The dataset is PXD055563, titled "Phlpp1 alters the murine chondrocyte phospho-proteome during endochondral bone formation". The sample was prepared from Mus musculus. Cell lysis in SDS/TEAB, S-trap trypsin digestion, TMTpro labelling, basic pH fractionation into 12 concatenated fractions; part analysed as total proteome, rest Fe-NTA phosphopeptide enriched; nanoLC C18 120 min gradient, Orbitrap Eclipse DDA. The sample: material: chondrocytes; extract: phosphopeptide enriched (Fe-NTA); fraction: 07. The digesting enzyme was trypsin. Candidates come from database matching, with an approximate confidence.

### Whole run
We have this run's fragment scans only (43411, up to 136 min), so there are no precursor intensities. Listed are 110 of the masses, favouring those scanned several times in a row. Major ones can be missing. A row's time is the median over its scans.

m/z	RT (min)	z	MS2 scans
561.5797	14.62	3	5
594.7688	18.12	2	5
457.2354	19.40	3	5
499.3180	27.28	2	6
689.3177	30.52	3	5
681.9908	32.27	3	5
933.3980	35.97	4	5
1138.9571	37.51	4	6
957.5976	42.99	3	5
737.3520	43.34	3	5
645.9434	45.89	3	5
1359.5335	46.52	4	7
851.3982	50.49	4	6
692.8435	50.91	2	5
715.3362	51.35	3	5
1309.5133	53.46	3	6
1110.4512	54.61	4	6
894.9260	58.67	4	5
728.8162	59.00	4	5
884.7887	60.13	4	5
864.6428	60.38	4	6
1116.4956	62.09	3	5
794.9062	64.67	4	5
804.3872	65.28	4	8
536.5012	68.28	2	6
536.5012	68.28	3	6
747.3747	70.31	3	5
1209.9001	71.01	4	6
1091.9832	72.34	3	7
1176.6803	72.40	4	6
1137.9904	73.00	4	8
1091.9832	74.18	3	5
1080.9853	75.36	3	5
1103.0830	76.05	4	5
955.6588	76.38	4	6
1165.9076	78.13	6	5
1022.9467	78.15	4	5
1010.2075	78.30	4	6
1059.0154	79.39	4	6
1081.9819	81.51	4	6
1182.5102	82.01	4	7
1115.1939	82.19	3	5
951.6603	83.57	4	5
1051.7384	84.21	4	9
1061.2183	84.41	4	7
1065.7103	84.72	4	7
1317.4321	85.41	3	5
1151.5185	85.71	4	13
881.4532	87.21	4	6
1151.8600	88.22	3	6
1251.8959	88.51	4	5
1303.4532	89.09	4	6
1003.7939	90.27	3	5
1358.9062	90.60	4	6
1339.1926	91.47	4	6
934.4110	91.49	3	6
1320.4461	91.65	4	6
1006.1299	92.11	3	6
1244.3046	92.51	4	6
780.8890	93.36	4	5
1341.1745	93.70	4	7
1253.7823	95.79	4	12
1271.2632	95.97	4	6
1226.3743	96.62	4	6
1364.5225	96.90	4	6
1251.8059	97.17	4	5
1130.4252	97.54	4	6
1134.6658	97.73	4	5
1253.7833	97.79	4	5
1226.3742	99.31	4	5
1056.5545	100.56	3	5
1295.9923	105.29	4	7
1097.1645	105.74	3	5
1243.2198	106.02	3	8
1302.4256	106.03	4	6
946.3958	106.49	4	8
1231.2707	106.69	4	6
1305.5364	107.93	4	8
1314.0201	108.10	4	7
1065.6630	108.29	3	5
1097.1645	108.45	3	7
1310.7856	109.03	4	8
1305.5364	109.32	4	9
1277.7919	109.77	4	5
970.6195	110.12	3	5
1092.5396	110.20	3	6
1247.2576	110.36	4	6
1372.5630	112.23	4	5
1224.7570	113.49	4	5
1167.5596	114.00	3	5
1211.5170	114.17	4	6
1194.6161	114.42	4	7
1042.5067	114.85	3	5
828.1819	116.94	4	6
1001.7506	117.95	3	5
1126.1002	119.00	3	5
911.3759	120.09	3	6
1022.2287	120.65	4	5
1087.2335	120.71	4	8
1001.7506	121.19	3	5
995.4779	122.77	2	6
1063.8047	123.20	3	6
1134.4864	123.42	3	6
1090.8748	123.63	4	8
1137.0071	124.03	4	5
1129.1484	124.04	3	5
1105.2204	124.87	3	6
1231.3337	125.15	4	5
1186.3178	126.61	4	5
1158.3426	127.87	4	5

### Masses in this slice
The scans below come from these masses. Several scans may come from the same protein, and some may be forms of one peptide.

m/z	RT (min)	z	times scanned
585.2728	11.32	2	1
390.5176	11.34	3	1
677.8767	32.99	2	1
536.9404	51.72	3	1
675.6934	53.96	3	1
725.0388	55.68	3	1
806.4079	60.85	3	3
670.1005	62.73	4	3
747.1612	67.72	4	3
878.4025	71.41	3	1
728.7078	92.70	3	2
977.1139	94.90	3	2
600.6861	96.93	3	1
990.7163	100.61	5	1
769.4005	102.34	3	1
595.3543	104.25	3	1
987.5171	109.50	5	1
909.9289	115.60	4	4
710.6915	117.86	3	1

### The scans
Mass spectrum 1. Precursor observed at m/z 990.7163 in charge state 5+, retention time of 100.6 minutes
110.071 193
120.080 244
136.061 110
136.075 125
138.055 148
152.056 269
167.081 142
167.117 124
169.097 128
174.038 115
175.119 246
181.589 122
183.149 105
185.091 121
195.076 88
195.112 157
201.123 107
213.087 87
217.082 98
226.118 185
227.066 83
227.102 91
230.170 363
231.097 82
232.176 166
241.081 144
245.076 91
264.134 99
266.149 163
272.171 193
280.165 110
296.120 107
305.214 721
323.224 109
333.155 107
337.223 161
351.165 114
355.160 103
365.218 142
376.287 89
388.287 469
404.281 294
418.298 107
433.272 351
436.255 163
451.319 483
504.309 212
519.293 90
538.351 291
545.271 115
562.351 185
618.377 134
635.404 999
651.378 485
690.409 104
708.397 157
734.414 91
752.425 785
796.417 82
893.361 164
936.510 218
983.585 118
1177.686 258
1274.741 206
Assigned peaks: 120.080 imm F, 266.149 PPA internal, 305.214 whole tag, 365.218 PPAV internal, 433.272 b1, 436.255 PPAVA internal, 451.319 y1, 504.309 b2, 538.351 y2, 618.377 y3-NH3, 635.404 y3, 651.378 b3, 690.409 QEK(tmtpro) internal, 734.414 b4-H2O, 752.425 b4, 936.510 b6
Hits:
1) (tmtpro)-QAFTPSSTM(ox)M(ox)EVFLQEK(tmtpro)PPAVATSTAAPPPPSS(ph)PLPSK(tmtpro), 0.30
2) (tmtpro)-QAFTPSS(ph)TM(ox)M(ox)EVFLQEK(tmtpro)PPAVATSTAAPPPPSSPLPSK(tmtpro), 0.10
3) (tmtpro)-QAFTPSSTM(ox)M(ox)EVFLQEK(tmtpro)PPAVATSTAAPPPPS(ph)SPLPSK(tmtpro), 0.05

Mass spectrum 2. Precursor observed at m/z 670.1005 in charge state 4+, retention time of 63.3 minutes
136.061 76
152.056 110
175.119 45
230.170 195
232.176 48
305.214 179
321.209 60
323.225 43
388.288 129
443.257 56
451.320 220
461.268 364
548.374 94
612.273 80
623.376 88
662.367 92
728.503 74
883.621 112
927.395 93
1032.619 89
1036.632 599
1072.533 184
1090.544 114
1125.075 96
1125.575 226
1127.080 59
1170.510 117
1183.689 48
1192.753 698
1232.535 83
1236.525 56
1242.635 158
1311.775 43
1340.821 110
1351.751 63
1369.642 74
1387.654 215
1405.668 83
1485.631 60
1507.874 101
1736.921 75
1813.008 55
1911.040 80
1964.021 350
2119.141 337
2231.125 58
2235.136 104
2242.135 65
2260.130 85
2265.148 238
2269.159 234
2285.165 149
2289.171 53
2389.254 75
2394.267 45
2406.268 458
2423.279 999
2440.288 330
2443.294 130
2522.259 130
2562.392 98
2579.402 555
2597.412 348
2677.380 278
Assigned peaks: 305.214 whole tag, 451.320 y1, 461.268 b2-H3PO4, 612.273 PERND internal, 883.621 y2, 1072.533 b7-H3PO4, 1170.510 b7, 1192.753 y5, 1387.654 b9-H3PO4, 1485.631 b9, 1507.874 y7, 2119.141 y12, 2677.380 parent
Hits:
1) (tmtpro)-SS(ph)PERNDWEPPDK(tmtpro)K(tmtpro), 0.80
2) (tmtpro)-S(ph)SPERNDWEPPDK(tmtpro)K(tmtpro), 0.10

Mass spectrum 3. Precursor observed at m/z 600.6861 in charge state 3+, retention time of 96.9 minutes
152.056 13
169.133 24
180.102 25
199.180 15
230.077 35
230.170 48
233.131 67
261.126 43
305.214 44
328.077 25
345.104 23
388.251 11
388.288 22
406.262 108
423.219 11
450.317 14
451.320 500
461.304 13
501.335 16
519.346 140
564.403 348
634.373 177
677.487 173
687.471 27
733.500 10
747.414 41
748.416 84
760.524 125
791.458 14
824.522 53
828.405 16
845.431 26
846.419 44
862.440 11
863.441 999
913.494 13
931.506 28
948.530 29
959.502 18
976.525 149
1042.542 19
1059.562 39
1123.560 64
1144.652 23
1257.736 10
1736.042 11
Assigned peaks: 230.077 DN internal, 233.131 IM(ox)-CO internal, 261.126 IM(ox) internal, 305.214 whole tag, 345.104 DND internal, 406.262 b1, 451.320 y1, 501.335 b2-H2O, 519.346 b2, 564.403 y2, 634.373 b3, 677.487 y3, 748.416 b4, 760.524 y4-CH4SO, 824.522 y4, 845.431 b5-H2O, 846.419 b5-NH3, 863.441 b5, 948.530 a6, 959.502 b6-NH3, 976.525 b6, 1059.562 b7-CH4SO, 1123.560 b7
Hits:
1) (tmtpro)-TLDNDIM(ox)LIK(tmtpro), 0.99

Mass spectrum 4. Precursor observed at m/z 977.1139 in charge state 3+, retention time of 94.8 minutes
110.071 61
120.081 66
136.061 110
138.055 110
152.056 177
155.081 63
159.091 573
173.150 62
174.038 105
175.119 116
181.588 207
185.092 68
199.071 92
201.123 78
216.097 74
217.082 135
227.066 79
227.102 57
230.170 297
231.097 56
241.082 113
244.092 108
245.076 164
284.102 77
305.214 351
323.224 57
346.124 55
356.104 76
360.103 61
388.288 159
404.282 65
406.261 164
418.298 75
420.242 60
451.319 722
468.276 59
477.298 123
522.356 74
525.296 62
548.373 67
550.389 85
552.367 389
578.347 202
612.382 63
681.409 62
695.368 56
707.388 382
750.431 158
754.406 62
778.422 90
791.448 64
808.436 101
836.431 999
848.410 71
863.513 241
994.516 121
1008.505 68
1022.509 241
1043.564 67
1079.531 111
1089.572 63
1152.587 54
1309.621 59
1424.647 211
Assigned peaks: 159.091 imm W, 216.097 NE-CO internal, 217.082 ED-CO internal, 227.066 ED-H2O internal, 231.097 TE internal, 244.092 NE internal, 245.076 ED internal, 305.214 whole tag, 346.124 TED internal, 406.261 b1, 451.319 y1, 477.298 b2, 552.367 y2, 578.347 b3, 681.409 y3, 707.388 b4, 750.431 y4-H3PO4, 808.436 a5, 836.431 b5, 848.410 y4, 863.513 y5-H3PO4, 994.516 a6, 1022.509 b6, 1079.531 b7, 1309.621 b9, 1424.647 b10
Hits:
1) (tmtpro)-TATEEWGTEDWNEDLS(ph)ETK(tmtpro), 0.99

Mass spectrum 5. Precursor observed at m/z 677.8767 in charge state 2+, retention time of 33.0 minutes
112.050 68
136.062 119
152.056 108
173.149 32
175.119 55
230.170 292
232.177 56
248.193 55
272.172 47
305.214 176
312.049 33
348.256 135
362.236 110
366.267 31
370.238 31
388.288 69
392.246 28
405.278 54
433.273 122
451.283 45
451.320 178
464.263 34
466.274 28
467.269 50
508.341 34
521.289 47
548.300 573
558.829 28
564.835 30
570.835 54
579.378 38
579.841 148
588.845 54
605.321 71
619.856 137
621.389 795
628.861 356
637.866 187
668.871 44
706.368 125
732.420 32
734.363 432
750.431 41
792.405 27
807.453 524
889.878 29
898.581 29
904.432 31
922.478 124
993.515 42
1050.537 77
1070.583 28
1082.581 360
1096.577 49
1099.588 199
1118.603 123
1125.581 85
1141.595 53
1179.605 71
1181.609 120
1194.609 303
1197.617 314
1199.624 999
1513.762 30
Assigned peaks: 305.214 whole tag, 405.278 a1, 433.273 b1, 451.320 y1, 548.300 b2, 668.871 parent-H2O²⁺, 807.453 y5, 904.432 b6, 922.478 y6
Hits:
1) (tmtpro)-QDPSGDK(tmtpro), 0.70

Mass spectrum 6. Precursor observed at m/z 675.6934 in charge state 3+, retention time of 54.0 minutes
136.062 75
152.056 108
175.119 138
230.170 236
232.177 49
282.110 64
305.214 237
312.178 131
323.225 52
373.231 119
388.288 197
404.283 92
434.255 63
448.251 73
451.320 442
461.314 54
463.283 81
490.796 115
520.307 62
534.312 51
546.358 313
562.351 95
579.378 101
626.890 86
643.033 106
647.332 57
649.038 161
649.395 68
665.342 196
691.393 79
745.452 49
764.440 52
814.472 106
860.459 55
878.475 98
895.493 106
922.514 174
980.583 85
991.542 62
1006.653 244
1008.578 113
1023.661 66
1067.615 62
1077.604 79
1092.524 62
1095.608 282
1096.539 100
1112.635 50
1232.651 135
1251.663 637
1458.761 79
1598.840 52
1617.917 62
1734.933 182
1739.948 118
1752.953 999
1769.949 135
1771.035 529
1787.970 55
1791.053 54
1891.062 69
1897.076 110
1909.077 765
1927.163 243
Assigned peaks: 305.214 whole tag, 373.231 y4-H3PO4²⁺, 448.251 b5²⁺, 451.320 y1, 461.314 b1, 562.351 y2-NH3, 579.378 y2, 643.033 parent-H3PO4³⁺, 745.452 y4-H3PO4, 878.475 b5-NH3, 895.493 b5, 980.583 a6, 991.542 b6-NH3, 1008.578 b6, 1067.615 a7, 1077.604 b7-H2O, 1095.608 b7, 1251.663 b9-H3PO4
Hits:
1) (tmtpro)-RYPSSISSS(ph)PQK(tmtpro), 0.95

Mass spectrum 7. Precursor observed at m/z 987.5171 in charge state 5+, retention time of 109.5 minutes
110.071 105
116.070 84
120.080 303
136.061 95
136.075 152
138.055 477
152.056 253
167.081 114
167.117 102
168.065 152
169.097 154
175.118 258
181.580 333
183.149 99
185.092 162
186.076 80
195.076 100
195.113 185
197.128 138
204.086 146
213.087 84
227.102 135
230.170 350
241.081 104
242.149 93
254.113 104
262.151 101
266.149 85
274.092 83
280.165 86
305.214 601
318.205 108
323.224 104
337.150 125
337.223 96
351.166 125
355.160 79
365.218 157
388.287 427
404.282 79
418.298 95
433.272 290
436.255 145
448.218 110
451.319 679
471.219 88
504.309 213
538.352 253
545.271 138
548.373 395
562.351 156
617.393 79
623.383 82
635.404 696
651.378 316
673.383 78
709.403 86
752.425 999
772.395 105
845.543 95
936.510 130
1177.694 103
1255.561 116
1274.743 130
Assigned peaks: 120.080 imm F, 242.149 AVA internal, 266.149 PPA internal, 305.214 whole tag, 318.205 y3²⁺, 365.218 PPAV internal, 433.272 b1, 436.255 PPAVA internal, 451.319 y1, 504.309 b2, 538.352 y2, 617.393 y3-H2O, 623.383 a3, 635.404 y3, 651.378 b3, 752.425 b4, 845.543 y5, 936.510 b6
Hits:
1) (tmtpro)-QAFTPSSTM(ox)MEVFLQEK(tmtpro)PPAVATSTAAPPPPSS(ph)PLPSK(tmtpro), 0.25
2) (tmtpro)-QAFTPSS(ph)TM(ox)MEVFLQEK(tmtpro)PPAVATSTAAPPPPSSPLPSK(tmtpro), 0.15
3) (tmtpro)-QAFTPSST(ph)M(ox)MEVFLQEK(tmtpro)PPAVATSTAAPPPPSSPLPSK(tmtpro), 0.05

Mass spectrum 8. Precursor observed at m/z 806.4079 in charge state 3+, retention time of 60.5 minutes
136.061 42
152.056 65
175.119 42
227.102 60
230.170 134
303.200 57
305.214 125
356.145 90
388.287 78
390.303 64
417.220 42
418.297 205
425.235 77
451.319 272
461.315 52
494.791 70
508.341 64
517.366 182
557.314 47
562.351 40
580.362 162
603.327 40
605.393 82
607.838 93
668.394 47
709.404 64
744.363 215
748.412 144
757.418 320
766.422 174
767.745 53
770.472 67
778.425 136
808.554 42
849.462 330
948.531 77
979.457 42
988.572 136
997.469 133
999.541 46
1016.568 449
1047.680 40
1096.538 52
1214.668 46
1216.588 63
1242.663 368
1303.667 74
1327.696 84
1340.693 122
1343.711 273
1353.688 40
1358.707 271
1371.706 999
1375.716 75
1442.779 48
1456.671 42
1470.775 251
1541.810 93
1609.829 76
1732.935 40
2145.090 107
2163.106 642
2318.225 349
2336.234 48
Assigned peaks: 227.102 PE internal, 305.214 whole tag, 356.145 EPE internal, 425.235 y5-H3PO4²⁺, 451.319 y1, 461.315 b1, 557.314 b7²⁺, 562.351 y2-H2O, 580.362 y2, 709.404 y3, 778.425 y4-H3PO4, 849.462 y5-H3PO4, 948.531 y6-H3PO4, 988.572 a6, 999.541 b6-NH3, 1016.568 b6, 1214.668 a8, 1242.663 b8, 1303.667 y9-H3PO4, 1343.711 a9, 1353.688 b9-H2O, 1371.706 b9, 1442.779 a10, 1470.775 b10, 1541.810 b11
Hits:
1) (tmtpro)-RPEVTEPEEVAS(ph)EEK(tmtpro), 0.99

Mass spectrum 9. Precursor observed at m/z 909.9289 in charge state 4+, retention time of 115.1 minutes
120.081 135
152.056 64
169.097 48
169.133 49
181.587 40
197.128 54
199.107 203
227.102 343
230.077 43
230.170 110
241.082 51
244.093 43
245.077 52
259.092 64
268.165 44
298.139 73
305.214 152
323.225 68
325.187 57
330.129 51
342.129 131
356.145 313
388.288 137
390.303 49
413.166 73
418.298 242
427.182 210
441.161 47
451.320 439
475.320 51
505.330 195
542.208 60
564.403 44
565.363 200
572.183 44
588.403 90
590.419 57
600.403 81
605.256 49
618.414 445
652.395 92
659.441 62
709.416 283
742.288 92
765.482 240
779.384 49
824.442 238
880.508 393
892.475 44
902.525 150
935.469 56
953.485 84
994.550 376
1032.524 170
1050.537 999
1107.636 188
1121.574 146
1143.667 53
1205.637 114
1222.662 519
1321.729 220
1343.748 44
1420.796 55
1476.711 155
Assigned peaks: 120.081 imm F, 169.097 AP internal, 199.107 PE-CO internal, 227.102 PE internal, 230.077 DN internal, 241.082 EE-H2O internal, 245.077 ED internal, 259.092 EE internal, 298.139 EAP internal, 305.214 whole tag, 330.129 EEA internal, 342.129 PEN(deam) internal, 356.145 PEE internal, 390.303 a1, 413.166 APEN(deam) internal, 418.298 b1, 427.182 EEAP internal, 451.320 y1, 505.330 b2, 565.363 y2, 590.419 a3, 600.403 b3-H2O, 618.414 b3, 652.395 y3, 709.416 y4, 765.482 b4, 824.442 y5, 880.508 b5, 935.469 y6-H2O, 953.485 y6, 994.550 b6, 1032.524 y7-H2O, 1050.537 y7, 1107.636 b7, 1121.574 y8, 1205.637 b8-NH3, 1222.662 b8, 1321.729 b9, 1420.796 b10, 1476.711 y11
Hits:
1) (tmtpro)-ISIFDNLDVVS(ph)EDEEAPEEAPEN(deam)GSNK(tmtpro), 0.90

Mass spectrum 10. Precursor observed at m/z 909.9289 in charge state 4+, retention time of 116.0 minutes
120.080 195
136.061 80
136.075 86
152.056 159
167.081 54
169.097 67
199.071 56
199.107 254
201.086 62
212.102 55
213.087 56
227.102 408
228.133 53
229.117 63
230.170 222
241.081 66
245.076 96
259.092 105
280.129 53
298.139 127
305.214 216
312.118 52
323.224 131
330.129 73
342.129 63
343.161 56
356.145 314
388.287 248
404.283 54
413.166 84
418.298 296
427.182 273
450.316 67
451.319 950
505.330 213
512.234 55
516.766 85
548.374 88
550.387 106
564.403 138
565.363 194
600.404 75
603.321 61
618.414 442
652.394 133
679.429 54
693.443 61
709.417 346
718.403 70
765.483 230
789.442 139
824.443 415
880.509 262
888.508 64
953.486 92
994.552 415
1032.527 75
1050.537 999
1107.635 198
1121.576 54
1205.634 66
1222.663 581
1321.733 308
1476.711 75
Same precursor as scan 9. The peaks in common include that scan's y2, y3, y4, y5, y6, y7, y8 and y11.
Assigned peaks: 120.080 imm F, 169.097 AP internal, 199.107 PE-CO internal, 201.086 EA internal, 227.102 PE internal, 228.133 NL internal, 229.117 LD internal, 241.081 EE-H2O internal, 245.076 ED internal, 259.092 EE internal, 280.129 EAP-H2O internal, 298.139 EAP internal, 305.214 whole tag, 312.118 EEA-H2O internal, 330.129 EEA internal, 342.129 PEN(deam) internal, 343.161 DNL internal, 356.145 PEE internal, 413.166 APEN(deam) internal, 418.298 b1, 427.182 EEAP internal, 451.319 y1, 505.330 b2, 516.766 y7-H2O²⁺, 565.363 y2, 600.404 b3-H2O, 618.414 b3, 652.394 y3, 709.417 y4, 765.483 b4, 824.443 y5, 880.509 b5, 953.486 y6, 994.552 b6, 1032.527 y7-H2O, 1050.537 y7, 1107.635 b7, 1121.576 y8, 1205.634 b8-NH3, 1222.663 b8, 1321.733 b9, 1476.711 y11
Hits:
1) (tmtpro)-ISIFDNLDVVS(ph)EDEEAPEEAPEN(deam)GSNK(tmtpro), 0.90

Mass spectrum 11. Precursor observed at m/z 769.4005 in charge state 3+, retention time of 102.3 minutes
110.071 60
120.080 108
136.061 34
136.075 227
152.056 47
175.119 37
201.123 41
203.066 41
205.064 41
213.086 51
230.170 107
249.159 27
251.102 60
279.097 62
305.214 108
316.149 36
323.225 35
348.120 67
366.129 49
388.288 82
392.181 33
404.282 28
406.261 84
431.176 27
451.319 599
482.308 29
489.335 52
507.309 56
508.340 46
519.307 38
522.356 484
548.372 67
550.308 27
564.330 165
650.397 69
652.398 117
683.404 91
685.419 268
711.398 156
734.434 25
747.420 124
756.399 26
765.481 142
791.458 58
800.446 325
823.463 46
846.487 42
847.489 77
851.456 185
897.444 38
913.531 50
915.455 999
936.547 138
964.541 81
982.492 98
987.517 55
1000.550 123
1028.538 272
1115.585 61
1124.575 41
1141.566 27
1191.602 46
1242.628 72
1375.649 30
Assigned peaks: 120.080 imm F, 136.075 imm Y, 201.123 SL internal, 203.066 DS internal, 205.064 GM(ox) internal, 251.102 YD-CO internal, 279.097 YD internal, 305.214 whole tag, 316.149 DSL internal, 348.120 YDS-H2O internal, 366.129 YDS internal, 392.181 IYD internal, 406.261 b1, 431.176 DSLD internal, 451.319 y1, 507.309 b2, 522.356 y2, 564.330 b3, 683.404 a4, 685.419 y3, 711.398 b4, 800.446 y4, 851.456 b6-CH4SO, 897.444 b6-H2O, 913.531 y5, 915.455 b6, 964.541 b7-CH4SO, 1000.550 a7, 1028.538 b7, 1115.585 y7, 1191.602 b8, 1242.628 b9-CH4SO, 1375.649 b10-H2O
Hits:
1) (tmtpro)-TTGFGM(ox)IYDSLDYAK(tmtpro), 0.99

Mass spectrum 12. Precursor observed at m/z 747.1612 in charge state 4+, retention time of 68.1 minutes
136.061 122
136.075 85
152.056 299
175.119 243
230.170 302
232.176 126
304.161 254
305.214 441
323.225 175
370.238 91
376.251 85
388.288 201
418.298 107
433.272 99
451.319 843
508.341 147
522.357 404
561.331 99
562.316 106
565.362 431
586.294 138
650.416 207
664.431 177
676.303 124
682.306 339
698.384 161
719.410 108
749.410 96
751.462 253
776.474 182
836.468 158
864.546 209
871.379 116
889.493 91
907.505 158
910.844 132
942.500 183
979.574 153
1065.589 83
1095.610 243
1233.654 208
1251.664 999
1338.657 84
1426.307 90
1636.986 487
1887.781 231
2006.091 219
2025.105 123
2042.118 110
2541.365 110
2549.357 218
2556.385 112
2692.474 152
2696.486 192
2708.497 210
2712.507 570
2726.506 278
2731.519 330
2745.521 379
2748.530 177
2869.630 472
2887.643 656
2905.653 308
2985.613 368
Assigned peaks: 136.075 imm Y, 305.214 whole tag, 451.319 y1, 522.357 y2, 650.416 y3, 751.462 y4, 864.546 y5, 979.574 y6, 1095.610 b7, 1251.664 b9-H3PO4, 1636.986 y9, 2985.613 parent
Hits:
1) (tmtpro)-RYPSSISSS(ph)PQK(tmtpro)DLTQAK(tmtpro), 0.75
2) (tmtpro)-RYPSSISS(ph)SPQK(tmtpro)DLTQAK(tmtpro), 0.10

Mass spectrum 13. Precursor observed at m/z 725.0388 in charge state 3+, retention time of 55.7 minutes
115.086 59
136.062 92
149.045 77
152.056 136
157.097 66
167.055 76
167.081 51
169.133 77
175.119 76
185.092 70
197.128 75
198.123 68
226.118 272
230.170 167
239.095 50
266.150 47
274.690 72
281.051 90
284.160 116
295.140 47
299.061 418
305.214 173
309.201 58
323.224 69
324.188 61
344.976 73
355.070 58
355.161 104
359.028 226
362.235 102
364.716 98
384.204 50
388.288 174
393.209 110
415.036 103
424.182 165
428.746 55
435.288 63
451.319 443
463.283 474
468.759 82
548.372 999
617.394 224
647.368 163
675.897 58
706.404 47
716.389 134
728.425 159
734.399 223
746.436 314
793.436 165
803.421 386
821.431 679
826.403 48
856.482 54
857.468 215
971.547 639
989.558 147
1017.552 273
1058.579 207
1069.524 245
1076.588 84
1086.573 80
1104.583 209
Assigned peaks: 157.097 PS-CO internal, 167.081 PS-H2O internal, 169.133 PV-CO internal, 185.092 PS internal, 197.128 PV internal, 198.123 PQ-CO internal, 226.118 PQ internal, 266.150 SPV-H2O internal, 274.690 y2²⁺, 284.160 SPV internal, 305.214 whole tag, 309.201 y3-H3PO4²⁺, 355.161 PQE internal, 362.235 b1, 435.288 a2, 451.319 y1, 463.283 b2, 548.372 y2, 617.394 y3-H3PO4, 647.368 b4, 706.404 a5, 716.389 b5-H2O, 734.399 b5, 746.436 y4-H3PO4, 793.436 a6, 803.421 b6-H2O, 821.431 b6, 826.403 y4-H2O, 971.547 y6-H3PO4, 989.558 a8, 1017.552 b8, 1058.579 y7-H3PO4, 1069.524 y6, 1076.588 a9, 1086.573 b9-H2O, 1104.583 b9
Hits:
1) (tmtpro)-GTPSSSPVSPQES(ph)PK(tmtpro), 0.99

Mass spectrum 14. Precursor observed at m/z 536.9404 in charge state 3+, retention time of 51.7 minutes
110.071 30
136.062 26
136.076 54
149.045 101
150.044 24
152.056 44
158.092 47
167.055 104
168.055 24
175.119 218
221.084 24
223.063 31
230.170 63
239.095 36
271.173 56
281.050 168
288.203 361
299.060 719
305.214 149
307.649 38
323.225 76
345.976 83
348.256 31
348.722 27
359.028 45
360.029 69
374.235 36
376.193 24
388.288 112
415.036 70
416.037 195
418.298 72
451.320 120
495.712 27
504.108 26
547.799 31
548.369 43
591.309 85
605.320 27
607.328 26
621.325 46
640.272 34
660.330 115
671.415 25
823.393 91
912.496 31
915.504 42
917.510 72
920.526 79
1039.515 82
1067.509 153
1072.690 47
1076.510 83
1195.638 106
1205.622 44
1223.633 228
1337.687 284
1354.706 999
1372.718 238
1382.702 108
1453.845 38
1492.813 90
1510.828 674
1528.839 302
Assigned peaks: 136.076 imm Y, 158.092 y1-NH3, 175.119 y1, 271.173 y2-NH3, 288.203 y2, 305.214 whole tag, 418.298 b1, 547.799 b7-H3PO4²⁺, 591.309 y5, 660.330 y6-H3PO4, 671.415 b3-NH3, 823.393 y7-H3PO4, 920.526 b5-H3PO4, 1223.633 b8-H3PO4
Hits:
1) (tmtpro)-INRYS(ph)SSEIR, 0.95

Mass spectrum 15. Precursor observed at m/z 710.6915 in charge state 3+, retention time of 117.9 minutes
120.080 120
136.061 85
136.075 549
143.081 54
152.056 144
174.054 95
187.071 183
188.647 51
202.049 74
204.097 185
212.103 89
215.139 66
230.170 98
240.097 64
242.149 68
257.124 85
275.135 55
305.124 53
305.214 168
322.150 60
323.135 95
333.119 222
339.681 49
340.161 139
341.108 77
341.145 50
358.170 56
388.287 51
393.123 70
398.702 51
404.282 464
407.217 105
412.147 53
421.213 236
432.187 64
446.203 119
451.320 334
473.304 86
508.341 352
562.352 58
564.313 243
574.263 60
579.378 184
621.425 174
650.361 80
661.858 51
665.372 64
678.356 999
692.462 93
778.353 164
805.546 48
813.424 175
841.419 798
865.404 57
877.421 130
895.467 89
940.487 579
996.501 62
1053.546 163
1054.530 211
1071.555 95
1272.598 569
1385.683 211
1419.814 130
Assigned peaks: 136.075 imm Y, 143.081 AA internal, 187.071 y2-NH3, 204.097 y2, 215.139 TI internal, 242.149 IQ internal, 257.124 y3-H2O, 275.135 y3, 305.124 NW(diox)-CO internal, 305.214 whole tag, 333.119 NW(diox) internal, 340.161 QQT-H2O internal, 358.170 QQT internal, 404.282 b1, 432.187 VNW(diox) internal, 446.203 NW(diox)I internal, 564.313 b2, 574.263 NW(diox)IQ internal, 650.361 a3, 678.356 b3, 813.424 a4, 841.419 b4, 940.487 b5, 1054.530 b6, 1272.598 b7, 1385.683 b8
Hits:
1) (tmtpro)-VC(cam)NYVNW(diox)IQQTIAAN, 0.90

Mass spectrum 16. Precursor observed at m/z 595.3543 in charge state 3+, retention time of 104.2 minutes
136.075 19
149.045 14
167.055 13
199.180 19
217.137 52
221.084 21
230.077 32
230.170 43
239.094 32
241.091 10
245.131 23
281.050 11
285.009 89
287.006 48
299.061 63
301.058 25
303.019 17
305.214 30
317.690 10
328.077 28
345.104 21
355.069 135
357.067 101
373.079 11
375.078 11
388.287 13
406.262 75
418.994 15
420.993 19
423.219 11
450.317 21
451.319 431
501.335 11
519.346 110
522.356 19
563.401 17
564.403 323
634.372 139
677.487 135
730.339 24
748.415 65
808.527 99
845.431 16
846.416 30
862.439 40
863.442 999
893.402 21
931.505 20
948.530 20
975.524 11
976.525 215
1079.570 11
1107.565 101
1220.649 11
Against scan 3, this peptide measures about 16.00 Da lighter. Shared peaks include that scan's b2, b3, b4, b5, b6, y1, y2 and y3. Shifted by that mass: scan 3's b7 to 1107.565, y4 to 808.527.
Assigned peaks: 217.137 IM-CO internal, 230.077 DN internal, 245.131 IM internal, 305.214 whole tag, 345.104 DND internal, 406.262 b1, 451.319 y1, 501.335 b2-H2O, 519.346 b2, 564.403 y2, 634.372 b3, 677.487 y3, 748.415 b4, 808.527 y4, 845.431 b5-H2O, 846.416 b5-NH3, 863.442 b5, 948.530 a6, 976.525 b6, 1079.570 a7, 1107.565 b7, 1220.649 b8
Hits:
1) (tmtpro)-TLDNDIMLIK(tmtpro), 0.99

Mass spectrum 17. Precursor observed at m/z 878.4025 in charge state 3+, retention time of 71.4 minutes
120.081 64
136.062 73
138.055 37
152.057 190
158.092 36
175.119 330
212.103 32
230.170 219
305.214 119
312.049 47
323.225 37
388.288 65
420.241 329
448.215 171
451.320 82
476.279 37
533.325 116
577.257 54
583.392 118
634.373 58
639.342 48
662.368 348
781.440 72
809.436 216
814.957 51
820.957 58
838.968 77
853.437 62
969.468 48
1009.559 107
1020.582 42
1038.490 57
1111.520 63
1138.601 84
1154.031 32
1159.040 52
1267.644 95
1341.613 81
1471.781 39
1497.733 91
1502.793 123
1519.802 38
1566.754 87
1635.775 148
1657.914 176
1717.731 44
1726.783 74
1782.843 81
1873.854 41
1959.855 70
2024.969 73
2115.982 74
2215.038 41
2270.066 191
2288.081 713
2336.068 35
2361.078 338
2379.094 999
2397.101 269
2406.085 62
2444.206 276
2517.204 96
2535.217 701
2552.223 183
Assigned peaks: 120.081 imm F, 158.092 y1-NH3, 175.119 y1, 305.214 whole tag, 420.241 b1, 448.215 y4, 533.325 b2, 577.257 y5, 634.373 a3, 662.368 b3, 781.440 a4, 809.436 b4, 969.468 b5, 1009.559 y6, 1038.490 b6-H3PO4, 1138.601 y7, 1267.644 y8, 1497.733 y10, 1566.754 y11-H3PO4, 1726.783 y12-H3PO4, 1873.854 y13-H3PO4, 2115.982 y15-H3PO4
Hits:
1) (tmtpro)-DLEFC(cam)S(ph)TEEEK(tmtpro)ETGDR, 0.98

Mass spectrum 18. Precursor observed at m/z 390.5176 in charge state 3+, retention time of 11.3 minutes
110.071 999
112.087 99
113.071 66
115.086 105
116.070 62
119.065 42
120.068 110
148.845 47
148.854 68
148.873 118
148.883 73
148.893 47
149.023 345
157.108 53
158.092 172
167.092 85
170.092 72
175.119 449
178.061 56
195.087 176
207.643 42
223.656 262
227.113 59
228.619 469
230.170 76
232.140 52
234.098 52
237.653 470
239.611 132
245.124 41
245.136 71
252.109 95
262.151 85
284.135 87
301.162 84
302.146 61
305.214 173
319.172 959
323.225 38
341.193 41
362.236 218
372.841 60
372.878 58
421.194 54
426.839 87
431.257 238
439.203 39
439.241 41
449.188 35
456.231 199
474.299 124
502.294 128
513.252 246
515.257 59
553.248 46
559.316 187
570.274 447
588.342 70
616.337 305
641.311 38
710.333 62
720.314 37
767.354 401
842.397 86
Assigned peaks: 110.071 imm H, 112.087 imm R-NH3, 157.108 y1-H2O, 158.092 y1-NH3, 167.092 GH-CO internal, 175.119 y1, 195.087 GH internal, 228.619 y4²⁺, 245.124 y2-NH3, 252.109 GGH internal, 262.151 y2, 301.162 y3-H2O, 302.146 y3-NH3, 305.214 whole tag, 319.172 y3, 362.236 b1, 431.257 b2-H3PO4, 439.203 y4-NH3, 456.231 y4, 502.294 b3-H3PO4, 513.252 y5, 553.248 y6-NH3, 559.316 b4-H3PO4, 570.274 y6, 616.337 b5-H3PO4, 641.311 y7, 710.333 y8-H3PO4
Hits:
1) (tmtpro)-GS(ph)AGGHGSR, 0.99

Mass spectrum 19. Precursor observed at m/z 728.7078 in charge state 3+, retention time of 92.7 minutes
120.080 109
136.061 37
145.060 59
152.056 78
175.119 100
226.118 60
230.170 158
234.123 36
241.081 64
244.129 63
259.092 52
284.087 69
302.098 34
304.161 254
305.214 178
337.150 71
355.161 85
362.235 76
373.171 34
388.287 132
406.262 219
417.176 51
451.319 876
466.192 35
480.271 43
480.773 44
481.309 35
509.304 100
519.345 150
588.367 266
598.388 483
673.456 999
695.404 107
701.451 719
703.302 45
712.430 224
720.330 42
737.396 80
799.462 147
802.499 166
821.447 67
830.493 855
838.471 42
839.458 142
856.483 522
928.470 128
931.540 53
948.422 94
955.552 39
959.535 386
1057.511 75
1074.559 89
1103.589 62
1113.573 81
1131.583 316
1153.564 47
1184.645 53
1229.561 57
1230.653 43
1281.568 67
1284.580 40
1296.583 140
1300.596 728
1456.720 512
Assigned peaks: 120.080 imm F, 145.060 GS internal, 226.118 VGS-H2O internal, 241.081 EE-H2O internal, 244.129 VGS internal, 259.092 EE internal, 284.087 EN(deam)G-H2O internal, 302.098 EN(deam)G internal, 305.214 whole tag, 406.262 b1, 451.319 y1, 519.345 b2, 588.367 b3-H3PO4, 598.388 y2, 695.404 y3-NH3, 701.451 b4-H3PO4, 712.430 y3, 799.462 y4, 830.493 b5-H3PO4, 838.471 y5-H2O, 839.458 y5-NH3, 856.483 y5, 928.470 b5, 955.552 y6, 959.535 b6-H3PO4, 1057.511 b6, 1074.559 b7-H3PO4, 1131.583 b8-H3PO4, 1229.561 b8, 1230.653 b9-H3PO4
Hits:
1) (tmtpro)-TLS(ph)LEEN(deam)GVGSNFK(tmtpro), 0.90

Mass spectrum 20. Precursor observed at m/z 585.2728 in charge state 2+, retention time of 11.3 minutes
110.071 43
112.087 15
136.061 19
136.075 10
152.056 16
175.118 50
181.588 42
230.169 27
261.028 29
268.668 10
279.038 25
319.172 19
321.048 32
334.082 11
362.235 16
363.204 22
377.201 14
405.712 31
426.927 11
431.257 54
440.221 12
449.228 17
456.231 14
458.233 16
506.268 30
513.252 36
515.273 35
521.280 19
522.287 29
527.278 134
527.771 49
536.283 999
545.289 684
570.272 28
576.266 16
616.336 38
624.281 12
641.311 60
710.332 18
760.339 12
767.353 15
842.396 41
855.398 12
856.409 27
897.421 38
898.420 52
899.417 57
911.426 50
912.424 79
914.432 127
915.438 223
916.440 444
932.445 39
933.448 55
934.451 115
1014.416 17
The same neutral mass as scan 18, at another charge and at about the same time. Shared peaks include that scan's b1, y1, y3, y4, y5, y6 and y7.
Assigned peaks: 110.071 imm H, 112.087 imm R-NH3, 175.118 y1, 319.172 y3, 362.235 b1, 377.201 b6-H3PO4²⁺, 405.712 b7-H3PO4²⁺, 431.257 b2-H3PO4, 449.228 b8-H3PO4²⁺, 456.231 y4, 513.252 y5, 536.283 parent-H3PO4²⁺, 570.272 y6, 576.266 parent-H2O²⁺, 616.336 b5-H3PO4, 624.281 y7-NH3, 641.311 y7, 710.332 y8-H3PO4
Hits:
1) (tmtpro)-GS(ph)AGGHGSR, 0.99

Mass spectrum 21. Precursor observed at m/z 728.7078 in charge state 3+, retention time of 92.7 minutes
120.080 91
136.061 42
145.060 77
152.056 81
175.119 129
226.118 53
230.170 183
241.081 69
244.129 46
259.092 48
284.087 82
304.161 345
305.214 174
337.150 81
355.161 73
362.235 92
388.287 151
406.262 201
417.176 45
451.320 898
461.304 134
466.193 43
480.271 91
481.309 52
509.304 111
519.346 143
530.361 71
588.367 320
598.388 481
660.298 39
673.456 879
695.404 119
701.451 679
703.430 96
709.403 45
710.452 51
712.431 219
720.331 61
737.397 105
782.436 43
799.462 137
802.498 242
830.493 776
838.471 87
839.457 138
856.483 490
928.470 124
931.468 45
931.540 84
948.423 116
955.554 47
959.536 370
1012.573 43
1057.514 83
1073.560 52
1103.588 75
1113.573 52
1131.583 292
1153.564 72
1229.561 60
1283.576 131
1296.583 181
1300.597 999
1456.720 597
The same precursor as scan 19 and at about the same time. The peaks in common include scan 19's b6, b8, y1, y2, y3, y4, y5 and y6.
Assigned peaks: 120.080 imm F, 145.060 GS internal, 226.118 VGS-H2O internal, 241.081 EE-H2O internal, 244.129 VGS internal, 259.092 EE internal, 305.214 whole tag, 406.262 b1, 451.320 y1, 519.346 b2, 588.367 b3-H3PO4, 598.388 y2, 695.404 y3-NH3, 701.451 b4-H3PO4, 712.431 y3, 782.436 y4-NH3, 799.462 y4, 830.493 b5-H3PO4, 838.471 y5-H2O, 839.457 y5-NH3, 856.483 y5, 928.470 b5, 955.554 y6, 959.536 b6-H3PO4, 1012.573 y7, 1057.514 b6, 1131.583 b8-H3PO4, 1229.561 b8
Hits:
1) (tmtpro)-TLS(ph)LEEN(deam)GVGSNFK(tmtpro), 0.90

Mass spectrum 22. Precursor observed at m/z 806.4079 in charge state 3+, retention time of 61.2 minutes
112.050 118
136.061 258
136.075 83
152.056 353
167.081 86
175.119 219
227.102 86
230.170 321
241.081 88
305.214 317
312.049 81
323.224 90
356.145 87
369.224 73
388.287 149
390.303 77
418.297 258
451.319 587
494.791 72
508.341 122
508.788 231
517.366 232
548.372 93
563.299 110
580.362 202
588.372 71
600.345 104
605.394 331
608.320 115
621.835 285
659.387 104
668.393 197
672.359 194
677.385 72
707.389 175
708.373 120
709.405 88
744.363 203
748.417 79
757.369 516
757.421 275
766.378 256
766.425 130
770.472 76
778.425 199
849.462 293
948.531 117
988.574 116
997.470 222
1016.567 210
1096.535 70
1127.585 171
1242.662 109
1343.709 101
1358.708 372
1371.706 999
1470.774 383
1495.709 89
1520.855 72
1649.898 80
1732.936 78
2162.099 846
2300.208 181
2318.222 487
Same precursor as scan 8. Recurring here: that scan's b6, b8, b9, b10, y1, y2 and y3.
Assigned peaks: 305.214 whole tag, 356.145 EPE internal, 451.319 y1, 508.788 b6²⁺, 580.362 y2, 621.835 b8²⁺, 709.405 y3, 778.425 y4-H3PO4, 849.462 y5-H3PO4, 948.531 y6-H3PO4, 988.574 a6, 1016.567 b6, 1242.662 b8, 1343.709 a9, 1371.706 b9, 1470.774 b10
Hits:
1) (tmtpro)-RPEVTEPEEVAS(ph)EEK(tmtpro), 0.99

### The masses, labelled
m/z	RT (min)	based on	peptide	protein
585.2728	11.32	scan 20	(tmtpro)-GS(ph)AGGHGSR	Eif4h
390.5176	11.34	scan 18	(tmtpro)-GS(ph)AGGHGSR	Eif4h
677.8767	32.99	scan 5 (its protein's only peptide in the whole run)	(tmtpro)-QDPSGDK(tmtpro) (uncertain)	Ctag2, if the peptide is right (rests on one peptide)
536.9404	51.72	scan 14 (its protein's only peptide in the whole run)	(tmtpro)-INRYS(ph)SSEIR	Dock8 (rests on one peptide)
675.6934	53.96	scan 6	(tmtpro)-RYPSSISSS(ph)PQK(tmtpro)	Ubap2l
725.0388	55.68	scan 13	(tmtpro)-GTPSSSPVSPQES(ph)PK(tmtpro)	Sorbs1
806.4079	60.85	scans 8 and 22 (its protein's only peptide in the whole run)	(tmtpro)-RPEVTEPEEVAS(ph)EEK(tmtpro)	Slc16a3 (rests on one peptide)
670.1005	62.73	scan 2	(tmtpro)-SS(ph)PERNDWEPPDK(tmtpro)K(tmtpro) (site uncertain)	Sorbs1
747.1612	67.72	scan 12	(tmtpro)-RYPSSISSS(ph)PQK(tmtpro)DLTQAK(tmtpro) (site uncertain)	Ubap2l
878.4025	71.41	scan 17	(tmtpro)-DLEFC(cam)S(ph)TEEEK(tmtpro)ETGDR	a variant or close relative of Larp7
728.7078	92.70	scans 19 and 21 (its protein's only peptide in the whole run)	(tmtpro)-TLS(ph)LEEN(deam)GVGSNFK(tmtpro)	Dock8 (rests on one peptide)
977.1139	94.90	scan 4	(tmtpro)-TATEEWGTEDWNEDLS(ph)ETK(tmtpro)	Ubap2l
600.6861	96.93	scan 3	(tmtpro)-TLDNDIM(ox)LIK(tmtpro)	Trypsin (P00761) of Sus scrofa, a contaminant
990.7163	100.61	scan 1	(tmtpro)-QAFTPSSTM(ox)M(ox)EVFLQEK(tmtpro)PPAVATSTAAPPPPSS(ph)PLPSK(tmtpro) (only a guess)	Ubap2l, if the peptide is right
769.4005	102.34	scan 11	(tmtpro)-TTGFGM(ox)IYDSLDYAK(tmtpro)	Rps24
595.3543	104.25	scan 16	(tmtpro)-TLDNDIMLIK(tmtpro)	Trypsin (P00761) of Sus scrofa, a contaminant
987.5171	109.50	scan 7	(tmtpro)-QAFTPSSTM(ox)MEVFLQEK(tmtpro)PPAVATSTAAPPPPSS(ph)PLPSK(tmtpro) (only a guess)	Ubap2l, if the peptide is right
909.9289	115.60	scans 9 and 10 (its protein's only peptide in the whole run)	(tmtpro)-ISIFDNLDVVS(ph)EDEEAPEEAPEN(deam)GSNK(tmtpro)	Brpf1 (rests on one peptide)
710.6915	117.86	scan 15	(tmtpro)-VC(cam)NYVNW(diox)IQQTIAAN	Trypsin (P00761) of Sus scrofa, a contaminant

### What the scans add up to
- Scans 2 and 13: 2 peptides of C-Cbl associated protein (Sorbs1, A0A1L7NR63). These scans cover residues 50-64 and 299-312 of its 760 residues.
- Scans 3, 15 and 16: 2 peptides of Trypsin (P00761, Sus scrofa), a common contaminant. These scans cover residues 88-97 and 217-231 of its 231 residues.
- Scans 4, 6 and 12: 3 peptides of Ubiquitin-associated protein 2-like (Ubap2l, Q80X50). These scans cover residues 259-277 and 621-638 of its 1107 residues. Scans 1 and 7 may belong here too.
- Scans 14, 19 and 21: 2 peptides of Dedicator of cytokinesis protein 8 (Dock8, Q8C147). These scans cover residues 16-25 and 450-463 of its 2100 residues.